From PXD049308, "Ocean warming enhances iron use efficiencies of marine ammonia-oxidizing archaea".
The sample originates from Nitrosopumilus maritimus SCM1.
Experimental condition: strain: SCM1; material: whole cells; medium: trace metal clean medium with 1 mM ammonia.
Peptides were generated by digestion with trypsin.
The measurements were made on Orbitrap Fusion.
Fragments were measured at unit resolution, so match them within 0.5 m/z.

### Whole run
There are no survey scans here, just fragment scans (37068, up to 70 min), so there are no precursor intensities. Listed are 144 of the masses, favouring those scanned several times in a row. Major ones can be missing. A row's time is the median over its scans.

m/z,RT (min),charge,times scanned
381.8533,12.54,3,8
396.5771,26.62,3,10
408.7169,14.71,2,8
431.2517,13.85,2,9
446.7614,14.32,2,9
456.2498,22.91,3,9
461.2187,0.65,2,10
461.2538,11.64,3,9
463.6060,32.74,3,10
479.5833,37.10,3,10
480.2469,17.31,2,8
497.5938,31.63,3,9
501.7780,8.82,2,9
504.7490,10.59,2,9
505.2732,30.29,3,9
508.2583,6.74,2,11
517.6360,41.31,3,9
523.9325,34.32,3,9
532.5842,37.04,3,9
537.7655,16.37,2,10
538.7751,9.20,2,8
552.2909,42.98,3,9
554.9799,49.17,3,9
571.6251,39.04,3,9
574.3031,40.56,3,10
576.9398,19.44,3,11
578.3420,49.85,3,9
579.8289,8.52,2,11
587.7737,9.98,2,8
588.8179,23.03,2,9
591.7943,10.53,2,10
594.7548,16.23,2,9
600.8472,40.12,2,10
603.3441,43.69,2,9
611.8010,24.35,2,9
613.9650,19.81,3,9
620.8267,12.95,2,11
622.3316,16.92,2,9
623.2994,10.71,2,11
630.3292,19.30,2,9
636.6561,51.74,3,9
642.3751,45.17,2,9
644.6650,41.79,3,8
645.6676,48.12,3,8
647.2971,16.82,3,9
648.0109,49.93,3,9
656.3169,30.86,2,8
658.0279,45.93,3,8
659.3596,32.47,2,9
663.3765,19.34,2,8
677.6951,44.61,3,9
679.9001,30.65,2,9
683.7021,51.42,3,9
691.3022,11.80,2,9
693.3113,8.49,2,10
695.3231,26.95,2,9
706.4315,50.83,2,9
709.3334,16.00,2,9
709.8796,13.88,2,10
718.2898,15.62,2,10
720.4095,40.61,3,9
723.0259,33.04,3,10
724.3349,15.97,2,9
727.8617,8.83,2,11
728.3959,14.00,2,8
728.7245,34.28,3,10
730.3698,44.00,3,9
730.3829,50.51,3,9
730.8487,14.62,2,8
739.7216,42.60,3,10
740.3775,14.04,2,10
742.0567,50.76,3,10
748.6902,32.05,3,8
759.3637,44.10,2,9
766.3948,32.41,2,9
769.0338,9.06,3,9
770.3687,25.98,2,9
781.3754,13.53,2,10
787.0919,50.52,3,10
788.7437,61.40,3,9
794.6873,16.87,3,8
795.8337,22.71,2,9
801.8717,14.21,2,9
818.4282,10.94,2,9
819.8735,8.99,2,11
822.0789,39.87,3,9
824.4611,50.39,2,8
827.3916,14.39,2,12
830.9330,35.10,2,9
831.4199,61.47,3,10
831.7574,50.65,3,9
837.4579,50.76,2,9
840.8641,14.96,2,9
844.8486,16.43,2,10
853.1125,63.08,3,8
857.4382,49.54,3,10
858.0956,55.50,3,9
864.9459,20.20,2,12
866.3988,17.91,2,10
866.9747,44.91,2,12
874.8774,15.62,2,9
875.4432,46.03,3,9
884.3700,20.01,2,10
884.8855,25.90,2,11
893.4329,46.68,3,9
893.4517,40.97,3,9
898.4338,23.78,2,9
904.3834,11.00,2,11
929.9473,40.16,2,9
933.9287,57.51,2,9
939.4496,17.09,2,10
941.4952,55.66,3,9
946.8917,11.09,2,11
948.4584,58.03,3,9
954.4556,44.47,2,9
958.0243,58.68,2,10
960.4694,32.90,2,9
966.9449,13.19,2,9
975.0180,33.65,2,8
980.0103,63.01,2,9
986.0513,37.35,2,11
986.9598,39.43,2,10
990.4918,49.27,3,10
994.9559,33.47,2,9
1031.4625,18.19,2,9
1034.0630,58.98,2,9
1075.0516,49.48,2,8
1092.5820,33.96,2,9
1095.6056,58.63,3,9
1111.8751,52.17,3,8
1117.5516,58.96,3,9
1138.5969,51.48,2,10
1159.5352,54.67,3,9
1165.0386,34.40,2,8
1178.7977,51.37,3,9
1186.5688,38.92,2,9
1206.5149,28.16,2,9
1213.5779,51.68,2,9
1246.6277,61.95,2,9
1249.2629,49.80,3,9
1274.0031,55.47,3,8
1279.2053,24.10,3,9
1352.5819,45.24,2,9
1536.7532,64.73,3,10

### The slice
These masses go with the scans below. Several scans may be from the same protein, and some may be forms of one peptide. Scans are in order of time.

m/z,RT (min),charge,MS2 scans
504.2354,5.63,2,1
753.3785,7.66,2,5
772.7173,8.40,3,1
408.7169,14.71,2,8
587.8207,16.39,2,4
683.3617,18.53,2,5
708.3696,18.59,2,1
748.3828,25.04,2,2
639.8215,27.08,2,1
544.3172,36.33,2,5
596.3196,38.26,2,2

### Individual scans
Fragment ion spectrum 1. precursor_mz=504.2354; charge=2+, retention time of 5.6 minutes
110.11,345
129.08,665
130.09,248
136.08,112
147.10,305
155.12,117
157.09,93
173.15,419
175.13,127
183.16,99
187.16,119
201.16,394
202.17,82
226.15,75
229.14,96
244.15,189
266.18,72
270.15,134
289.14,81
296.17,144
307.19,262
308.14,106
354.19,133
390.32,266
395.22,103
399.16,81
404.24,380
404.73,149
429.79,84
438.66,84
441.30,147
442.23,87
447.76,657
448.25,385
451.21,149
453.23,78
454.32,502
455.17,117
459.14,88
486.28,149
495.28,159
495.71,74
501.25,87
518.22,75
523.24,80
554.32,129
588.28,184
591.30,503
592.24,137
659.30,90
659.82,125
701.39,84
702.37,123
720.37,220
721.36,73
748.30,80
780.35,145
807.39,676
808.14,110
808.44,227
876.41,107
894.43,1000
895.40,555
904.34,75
Peak labels: 147.10 is y1 +K; 307.19 is y2 +C[+57.0215]; 454.32 is y3 +F; 591.30 is y4 +H; 296.17 is y4(2+); 720.37 is y5 +E; 807.39 is y6 +S; 404.24 is y6(2+); 894.43 is y7 +S; 447.76 is y7(2+); 201.16 is b2 +LS; 554.32 is b5 +SEH; 701.39 is b6 +F; 129.08 is y1-H2O; 289.14 is y2-H2O; 702.37 is y5-H2O; 876.41 is y7-H2O; 183.16 is b2-H2O; 270.15 is b3-H2O; 399.16 is b4-H2O; 173.15 is a2; 495.28 is prec-H2O(2+); 110.11 is immonium H; 455.17 is y3 13C; 592.24 is y4 13C; 721.36 is y5 13C; 895.40 is y7 13C
Plausible peptides:
  LSSEHFC[+57.0215]K - near certain, 99%
From: NAD-dependent epimerase/dehydratase (Nmar_0122, A9A161)

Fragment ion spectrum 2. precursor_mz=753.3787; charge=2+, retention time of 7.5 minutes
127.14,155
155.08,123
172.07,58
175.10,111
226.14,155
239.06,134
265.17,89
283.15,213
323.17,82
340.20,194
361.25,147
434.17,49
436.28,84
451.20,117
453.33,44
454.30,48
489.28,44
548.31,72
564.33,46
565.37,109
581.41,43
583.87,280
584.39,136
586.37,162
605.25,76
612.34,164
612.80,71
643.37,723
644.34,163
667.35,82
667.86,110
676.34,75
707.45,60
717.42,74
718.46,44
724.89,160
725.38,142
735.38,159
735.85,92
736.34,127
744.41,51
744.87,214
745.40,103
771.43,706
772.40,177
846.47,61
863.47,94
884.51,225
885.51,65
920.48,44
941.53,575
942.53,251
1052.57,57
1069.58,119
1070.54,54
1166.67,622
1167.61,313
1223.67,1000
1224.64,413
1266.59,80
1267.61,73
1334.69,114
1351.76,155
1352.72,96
Peak labels: 175.10 is y1 +R; 361.25 is y3 +GE; 489.28 is y4 +Q; 586.37 is y5 +P; 643.37 is y6 +G; 771.43 is y7 +Q; 884.51 is y8 +I; 941.53 is y9 +G; 1069.58 is y10 +Q; 1166.67 is y11 +P; 583.87 is y11(2+); 1223.67 is y12 +G; 612.34 is y12(2+); 1351.76 is y13 +Q; 676.34 is y13(2+); 724.89 is y14(2+) +P; 155.08 is b2 +GP; 283.15 is b3 +Q; 340.20 is b4 +G; 565.37 is b6 +PQ; 735.38 is b8 +GI; 863.47 is b9 +Q; 920.48 is b10 +G; 1052.57 is y10-NH3; 1334.69 is y13-NH3; 667.35 is y13-H2O(2+); 265.17 is b3-H2O; 323.17 is b4-NH3; 548.31 is b6-NH3; 605.25 is b7-NH3; 717.42 is b8-H2O; 846.47 is b9-NH3; 127.14 is a2; 707.45 is a8; 744.41 is prec-H2O(2+); 644.34 is y6 13C; 772.40 is y7 13C; 885.51 is y8 13C; 942.53 is y9 13C; 1070.54 is y10 13C; 1167.61 is y11 13C; 1224.64 is y12 13C; 1352.72 is y13 13C
Plausible peptides:
  GPQGPQGIQGPQGER - near certain, 99%
From: Collagen triple helix repeat (Nmar_0682, A9A489)

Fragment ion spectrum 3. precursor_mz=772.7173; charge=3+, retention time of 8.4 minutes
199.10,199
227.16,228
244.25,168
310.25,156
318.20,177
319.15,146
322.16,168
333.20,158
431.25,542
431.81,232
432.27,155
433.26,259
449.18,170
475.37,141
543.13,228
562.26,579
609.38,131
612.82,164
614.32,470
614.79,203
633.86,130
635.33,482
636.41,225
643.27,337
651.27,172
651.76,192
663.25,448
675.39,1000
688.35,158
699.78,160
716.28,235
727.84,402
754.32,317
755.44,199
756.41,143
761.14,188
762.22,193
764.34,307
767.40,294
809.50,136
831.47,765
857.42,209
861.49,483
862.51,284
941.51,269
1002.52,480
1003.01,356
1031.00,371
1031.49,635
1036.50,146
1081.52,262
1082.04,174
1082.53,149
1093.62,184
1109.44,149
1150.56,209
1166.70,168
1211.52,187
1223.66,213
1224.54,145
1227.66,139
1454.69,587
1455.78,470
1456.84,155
Compared with scan 2, this peptide measures about 810.39 Da heavier. Shared peaks include that scan's y6, y9, y11 and y12. Moved by the same mass, divided by the ion's charge: scan 2's b3 to 1093.62 (b12 here), b4 to 1150.56 (b13 here), y13(2+) to 1081.52 (y22(2+) here).
Peak labels: 643.27 is y6; 322.16 is y6(2+); 941.51 is y9 +GIQ; 1166.70 is y11 +PQ; 1223.66 is y12 +G; 1002.52 is y20(2+); 1031.49 is y21(2+) +G; 1081.52 is y22(2+) +T; 1093.62 is b12; 1150.56 is b13 +G; 688.35 is b15(2+) +PQ; 764.34 is b17-H2O(2+); 1224.54 is y12 13C
Plausible peptides:
  GPTGPSGEKGPQGPQGIQGPQGER - very likely, 90%
From: Collagen triple helix repeat (Nmar_0682, A9A489)

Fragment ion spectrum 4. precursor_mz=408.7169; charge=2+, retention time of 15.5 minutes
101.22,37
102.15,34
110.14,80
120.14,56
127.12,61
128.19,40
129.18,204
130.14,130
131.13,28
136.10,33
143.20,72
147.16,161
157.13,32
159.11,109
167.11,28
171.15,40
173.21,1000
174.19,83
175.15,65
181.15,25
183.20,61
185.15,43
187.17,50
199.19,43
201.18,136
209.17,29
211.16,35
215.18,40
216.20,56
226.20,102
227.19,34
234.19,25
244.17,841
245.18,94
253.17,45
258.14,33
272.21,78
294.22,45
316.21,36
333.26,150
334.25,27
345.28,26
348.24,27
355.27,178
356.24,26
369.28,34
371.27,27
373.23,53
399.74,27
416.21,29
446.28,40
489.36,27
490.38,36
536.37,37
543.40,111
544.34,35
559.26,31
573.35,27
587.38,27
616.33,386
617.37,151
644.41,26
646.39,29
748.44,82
Peak labels: 147.16 is y1 +K; 244.17 is y2 +P; 373.23 is y3 +E; 559.26 is y4 +W; 616.33 is y5 +G; 201.18 is b2 +SL; 258.14 is b3 +G; 573.35 is b5 +WE; 129.18 is y1-H2O; 226.20 is y2-H2O; 355.27 is y3-H2O; 183.20 is b2-H2O; 173.21 is a2; 416.21 is a4; 159.11 is immonium W; 617.37 is y5 13C
Plausible peptides:
  SLGWEPK - near certain, 99%
From: NAD-dependent epimerase/dehydratase (Nmar_0122, A9A161)

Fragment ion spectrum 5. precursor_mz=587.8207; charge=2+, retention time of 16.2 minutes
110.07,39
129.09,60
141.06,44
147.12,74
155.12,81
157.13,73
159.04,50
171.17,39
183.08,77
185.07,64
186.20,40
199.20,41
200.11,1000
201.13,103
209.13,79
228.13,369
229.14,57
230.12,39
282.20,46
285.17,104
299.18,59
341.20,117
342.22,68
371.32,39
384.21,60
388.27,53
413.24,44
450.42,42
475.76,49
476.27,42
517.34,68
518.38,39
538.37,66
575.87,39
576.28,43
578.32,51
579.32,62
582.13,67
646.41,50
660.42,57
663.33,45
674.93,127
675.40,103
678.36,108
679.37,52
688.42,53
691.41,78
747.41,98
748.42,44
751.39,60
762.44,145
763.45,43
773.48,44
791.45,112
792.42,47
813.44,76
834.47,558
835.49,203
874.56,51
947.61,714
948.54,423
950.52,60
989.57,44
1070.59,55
Peak labels: 147.12 is y1 +K; 388.27 is y3 +QI; 517.34 is y4 +E; 646.41 is y5 +E; 747.41 is y6 +T; 834.47 is y7 +S; 947.61 is y8 +I; 228.13 is b2 +NI; 341.20 is b3 +I; 129.09 is y1-H2O; 371.32 is y3-NH3; 200.11 is a2; 748.42 is y6 13C; 835.49 is y7 13C; 948.54 is y8 13C
Plausible peptides:
  NIISTEEQIK - near certain, 99%
From: Collagen triple helix repeat (Nmar_0682, A9A489)

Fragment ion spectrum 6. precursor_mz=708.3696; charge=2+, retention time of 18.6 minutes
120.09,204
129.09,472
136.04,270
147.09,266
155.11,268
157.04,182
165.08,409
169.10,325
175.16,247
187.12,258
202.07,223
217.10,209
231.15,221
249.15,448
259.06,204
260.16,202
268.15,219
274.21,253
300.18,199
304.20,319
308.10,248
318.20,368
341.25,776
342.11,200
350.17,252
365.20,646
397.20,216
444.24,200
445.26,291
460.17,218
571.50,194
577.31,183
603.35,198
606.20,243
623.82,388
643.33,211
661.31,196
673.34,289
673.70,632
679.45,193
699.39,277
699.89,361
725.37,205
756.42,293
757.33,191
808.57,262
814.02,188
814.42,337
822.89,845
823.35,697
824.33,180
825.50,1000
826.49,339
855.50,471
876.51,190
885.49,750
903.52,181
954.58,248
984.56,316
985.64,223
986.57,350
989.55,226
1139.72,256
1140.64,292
Peak labels: 147.09 is y1 +K; 397.20 is y3 +HL; 825.50 is y7; 1139.72 is y10 +SNI; 129.09 is y1-H2O; 259.06 is b2-H2O; 460.17 is b4-H2O; 661.31 is b6-NH3; 249.15 is a2; 699.39 is prec-H2O(2+); 120.09 is immonium F; 826.49 is y7 13C
Plausible peptides:
  EFSNISNINHLK - very likely, 90%
From: NAD-dependent epimerase/dehydratase (Nmar_0122, A9A161)

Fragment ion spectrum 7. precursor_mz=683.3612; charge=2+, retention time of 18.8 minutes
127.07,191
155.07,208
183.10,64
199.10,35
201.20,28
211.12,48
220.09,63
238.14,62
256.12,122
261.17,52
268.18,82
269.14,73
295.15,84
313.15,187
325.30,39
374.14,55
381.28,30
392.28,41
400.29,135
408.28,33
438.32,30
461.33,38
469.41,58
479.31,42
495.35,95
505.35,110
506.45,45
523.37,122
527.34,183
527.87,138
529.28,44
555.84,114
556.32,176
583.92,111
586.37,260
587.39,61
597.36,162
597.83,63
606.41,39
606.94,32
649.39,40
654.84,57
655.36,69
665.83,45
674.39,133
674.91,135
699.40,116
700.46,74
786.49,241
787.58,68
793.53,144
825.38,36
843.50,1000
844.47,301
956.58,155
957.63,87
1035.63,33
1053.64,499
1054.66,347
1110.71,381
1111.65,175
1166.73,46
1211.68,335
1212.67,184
Peak labels: 400.29 is y4; 529.28 is y5 +E; 586.37 is y6 +G; 699.40 is y7 +I; 786.49 is y8 +S; 843.50 is y9 +G; 956.58 is y10 +I; 1053.64 is y11 +P; 527.34 is y11(2+); 1110.71 is y12 +G; 555.84 is y12(2+); 1211.68 is y13 +T; 606.41 is y13(2+); 654.84 is y14(2+) +P; 155.07 is b2 +GP; 256.12 is b3 +T; 313.15 is b4 +G; 523.37 is b6 +PI; 1035.63 is y11-H2O; 597.36 is y13-H2O(2+); 238.14 is b3-H2O; 295.15 is b4-H2O; 392.28 is b5-H2O; 505.35 is b6-H2O; 649.39 is b8-H2O; 127.07 is a2; 495.35 is a6; 674.39 is prec-H2O(2+); 506.45 is b6-H2O 13C; 587.39 is y6 13C; 787.58 is y8 13C; 844.47 is y9 13C; 957.63 is y10 13C; 1054.66 is y11 13C; 1111.65 is y12 13C; 1212.67 is y13 13C
Plausible peptides:
  GPTGPIGSIGEAGPR - near certain, 99%
From: Collagen triple helix repeat (Nmar_0682, A9A489)

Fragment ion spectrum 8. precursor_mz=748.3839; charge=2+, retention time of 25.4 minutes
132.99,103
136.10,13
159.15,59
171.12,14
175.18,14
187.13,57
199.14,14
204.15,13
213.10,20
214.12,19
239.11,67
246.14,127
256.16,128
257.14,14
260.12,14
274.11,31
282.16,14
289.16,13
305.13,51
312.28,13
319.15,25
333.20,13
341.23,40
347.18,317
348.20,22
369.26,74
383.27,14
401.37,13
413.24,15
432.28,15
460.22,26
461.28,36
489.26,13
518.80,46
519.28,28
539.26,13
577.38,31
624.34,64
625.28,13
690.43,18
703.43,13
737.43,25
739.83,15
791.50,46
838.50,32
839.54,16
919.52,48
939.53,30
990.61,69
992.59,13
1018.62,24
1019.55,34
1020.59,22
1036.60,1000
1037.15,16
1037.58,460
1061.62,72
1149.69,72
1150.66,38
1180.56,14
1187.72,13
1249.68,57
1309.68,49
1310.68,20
Peak labels: 175.18 is y1 +R; 289.16 is y2 +N; 461.28 is y4 +AT; 624.34 is y5 +Y; 737.43 is y6 +I; 369.26 is y6(2+); 838.50 is y7 +T; 939.53 is y8 +T; 1036.60 is y9 +P; 518.80 is y9(2+); 1149.69 is y10 +I; 1309.68 is y11 +C[+57.0215]; 187.13 is b2 +SV; 347.18 is b3 +C[+57.0215]; 460.22 is b4 +I; 1019.55 is y9-NH3; 159.15 is a2; 319.15 is a3; 136.10 is immonium Y; 625.28 is y5 13C; 839.54 is y7 13C; 1020.59 is y9-NH3 13C; 1150.66 is y10 13C; 1310.68 is y11 13C
Plausible peptides:
  SVC[+57.0215]IPTTIYATNR - near certain, 99%
From: NAD-dependent epimerase/dehydratase (Nmar_0122, A9A161)

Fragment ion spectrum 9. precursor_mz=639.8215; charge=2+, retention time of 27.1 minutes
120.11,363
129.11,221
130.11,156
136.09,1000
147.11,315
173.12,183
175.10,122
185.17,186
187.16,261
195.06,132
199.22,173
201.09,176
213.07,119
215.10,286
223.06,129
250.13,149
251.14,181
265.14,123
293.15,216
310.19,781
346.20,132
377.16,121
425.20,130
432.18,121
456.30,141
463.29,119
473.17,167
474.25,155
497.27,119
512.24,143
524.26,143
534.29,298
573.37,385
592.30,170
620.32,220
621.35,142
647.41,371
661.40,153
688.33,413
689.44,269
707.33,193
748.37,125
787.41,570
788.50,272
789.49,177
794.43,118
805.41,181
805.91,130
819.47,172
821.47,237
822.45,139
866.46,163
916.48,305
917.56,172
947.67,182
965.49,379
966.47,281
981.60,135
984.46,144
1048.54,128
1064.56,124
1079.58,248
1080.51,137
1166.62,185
Peak labels: 147.11 is y1 +K; 463.29 is y4 +DNS; 534.29 is y5 +A; 647.41 is y6 +L; 794.43 is y7 +F; 965.49 is y9 +GN; 1064.56 is y10 +V; 215.10 is b2 +VD; 129.11 is y1-H2O; 187.16 is a2; 120.11 is immonium F; 966.47 is y9 13C
Plausible peptides:
  VDVGNFLADNSK - near certain, 99%
From: NAD-dependent epimerase/dehydratase (Nmar_0122, A9A161)

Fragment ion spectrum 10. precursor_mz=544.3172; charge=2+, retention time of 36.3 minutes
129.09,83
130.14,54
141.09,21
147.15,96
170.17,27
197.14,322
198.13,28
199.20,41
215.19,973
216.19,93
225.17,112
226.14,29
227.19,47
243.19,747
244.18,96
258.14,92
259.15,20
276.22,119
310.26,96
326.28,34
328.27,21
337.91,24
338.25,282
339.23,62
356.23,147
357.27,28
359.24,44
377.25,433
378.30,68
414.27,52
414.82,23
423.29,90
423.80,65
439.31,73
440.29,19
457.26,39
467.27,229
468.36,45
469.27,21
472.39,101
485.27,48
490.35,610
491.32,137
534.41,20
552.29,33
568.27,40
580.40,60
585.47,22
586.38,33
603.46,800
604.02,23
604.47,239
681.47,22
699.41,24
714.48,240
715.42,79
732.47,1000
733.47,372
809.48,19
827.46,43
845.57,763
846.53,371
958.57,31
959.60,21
Peak labels: 147.15 is y1 +K; 276.22 is y2 +E; 377.25 is y3 +T; 490.35 is y4 +L; 603.46 is y5 +I; 732.47 is y6 +E; 845.57 is y7 +L; 423.29 is y7(2+); 958.57 is y8 +L; 243.19 is b2 +EL; 356.23 is b3 +L; 485.27 is b4 +E; 129.09 is y1-H2O; 258.14 is y2-H2O; 359.24 is y3-H2O; 472.39 is y4-H2O; 585.47 is y5-H2O; 586.38 is y5-NH3; 714.48 is y6-H2O; 827.46 is y7-H2O; 225.17 is b2-H2O; 338.25 is b3-H2O; 467.27 is b4-H2O; 580.40 is b5-H2O; 215.19 is a2; 328.27 is a3; 357.27 is b3 13C; 378.30 is y3 13C; 468.36 is b4-H2O 13C; 491.32 is y4 13C; 733.47 is y6 13C; 846.53 is y7 13C; 959.60 is y8 13C
Plausible peptides:
  ELLEILTEK - near certain, 99%
From: Collagen triple helix repeat (Nmar_0682, A9A489)

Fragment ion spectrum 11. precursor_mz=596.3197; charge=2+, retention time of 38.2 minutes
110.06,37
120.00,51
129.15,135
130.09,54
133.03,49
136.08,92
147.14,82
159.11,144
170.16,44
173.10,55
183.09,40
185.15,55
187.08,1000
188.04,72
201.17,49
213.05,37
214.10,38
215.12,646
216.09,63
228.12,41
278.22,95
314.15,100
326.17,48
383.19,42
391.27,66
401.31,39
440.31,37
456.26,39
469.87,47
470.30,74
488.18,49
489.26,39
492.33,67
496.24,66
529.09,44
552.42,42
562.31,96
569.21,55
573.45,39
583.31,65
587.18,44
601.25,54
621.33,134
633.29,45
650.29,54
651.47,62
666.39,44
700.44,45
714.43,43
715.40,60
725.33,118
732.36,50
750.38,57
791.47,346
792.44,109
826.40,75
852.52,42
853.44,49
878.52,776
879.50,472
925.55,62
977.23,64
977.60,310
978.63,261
Peak labels: 147.14 is y1 +K; 278.22 is y2 +M; 391.27 is y3 +I; 492.33 is y4 +T; 621.33 is y5 +E; 791.47 is y7 +GI; 878.52 is y8 +S; 977.60 is y9 +V; 215.12 is b2 +DV; 314.15 is b3 +V; 401.31 is b4 +S; 700.44 is b7 +GIE; 129.15 is y1-H2O; 383.19 is b4-H2O; 187.08 is a2; 792.44 is y7 13C; 879.50 is y8 13C
Plausible peptides:
  DVVSGIETIMK - near certain, 99%
From: NAD-dependent epimerase/dehydratase (Nmar_0122, A9A161)

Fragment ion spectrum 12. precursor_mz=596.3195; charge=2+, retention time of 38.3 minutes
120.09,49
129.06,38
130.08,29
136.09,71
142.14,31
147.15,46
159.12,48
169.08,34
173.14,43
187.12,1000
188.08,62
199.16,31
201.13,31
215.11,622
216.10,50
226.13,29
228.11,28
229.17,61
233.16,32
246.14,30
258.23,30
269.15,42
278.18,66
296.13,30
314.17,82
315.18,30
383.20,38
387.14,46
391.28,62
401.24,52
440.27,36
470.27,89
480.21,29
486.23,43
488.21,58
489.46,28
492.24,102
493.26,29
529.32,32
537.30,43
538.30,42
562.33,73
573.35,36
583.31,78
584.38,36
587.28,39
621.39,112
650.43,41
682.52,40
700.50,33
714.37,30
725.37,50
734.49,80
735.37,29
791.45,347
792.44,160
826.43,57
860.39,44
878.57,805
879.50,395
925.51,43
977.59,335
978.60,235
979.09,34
The same precursor as scan 11 and at about the same time. The peaks in common include scan 11's y1, y2, y3, y4, y5, y7, y8 and y9.
Peak labels: 147.15 is y1 +K; 278.18 is y2 +M; 391.28 is y3 +I; 492.24 is y4 +T; 621.39 is y5 +E; 734.49 is y6 +I; 791.45 is y7 +G; 878.57 is y8 +S; 977.59 is y9 +V; 215.11 is b2 +DV; 314.17 is b3 +V; 401.24 is b4 +S; 700.50 is b7 +GIE; 296.13 is b3-H2O; 383.20 is b4-H2O; 440.27 is b5-H2O; 187.12 is a2; 493.26 is y4 13C; 735.37 is y6 13C; 792.44 is y7 13C; 879.50 is y8 13C; 978.60 is y9 13C
Plausible peptides:
  DVVSGIETIMK - near certain, 99%
From: NAD-dependent epimerase/dehydratase (Nmar_0122, A9A161)

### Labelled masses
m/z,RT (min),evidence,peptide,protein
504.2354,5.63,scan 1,LSSEHFC[+57.0215]K,NAD-dependent epimerase/dehydratase (A9A161)
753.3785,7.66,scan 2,GPQGPQGIQGPQGER,Collagen triple helix repeat (A9A489)
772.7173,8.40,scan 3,GPTGPSGEKGPQGPQGIQGPQGER,Collagen triple helix repeat (A9A489)
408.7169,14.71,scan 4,SLGWEPK,NAD-dependent epimerase/dehydratase (A9A161)
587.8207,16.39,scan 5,NIISTEEQIK,Collagen triple helix repeat (A9A489)
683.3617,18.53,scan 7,GPTGPIGSIGEAGPR,Collagen triple helix repeat (A9A489)
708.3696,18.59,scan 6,EFSNISNINHLK,NAD-dependent epimerase/dehydratase (A9A161)
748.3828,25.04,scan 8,SVC[+57.0215]IPTTIYATNR,NAD-dependent epimerase/dehydratase (A9A161)
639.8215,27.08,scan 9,VDVGNFLADNSK,NAD-dependent epimerase/dehydratase (A9A161)
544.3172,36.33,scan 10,ELLEILTEK,Collagen triple helix repeat (A9A489)
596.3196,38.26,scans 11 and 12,DVVSGIETIMK,NAD-dependent epimerase/dehydratase (A9A161)

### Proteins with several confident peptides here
- Scans 1, 4, 6, 8, 9, 11 and 12: 6 peptides of NAD-dependent epimerase/dehydratase (Nmar_0122, A9A161). These scans cover residues 35-46, 138-158, 220-230, 275-286 and 289-295 of its 314 residues.
- Scans 2, 3, 5, 7 and 10: 5 peptides of Collagen triple helix repeat (Nmar_0682, A9A489). These scans cover residues 443-481 and 518-536 of its 542 residues.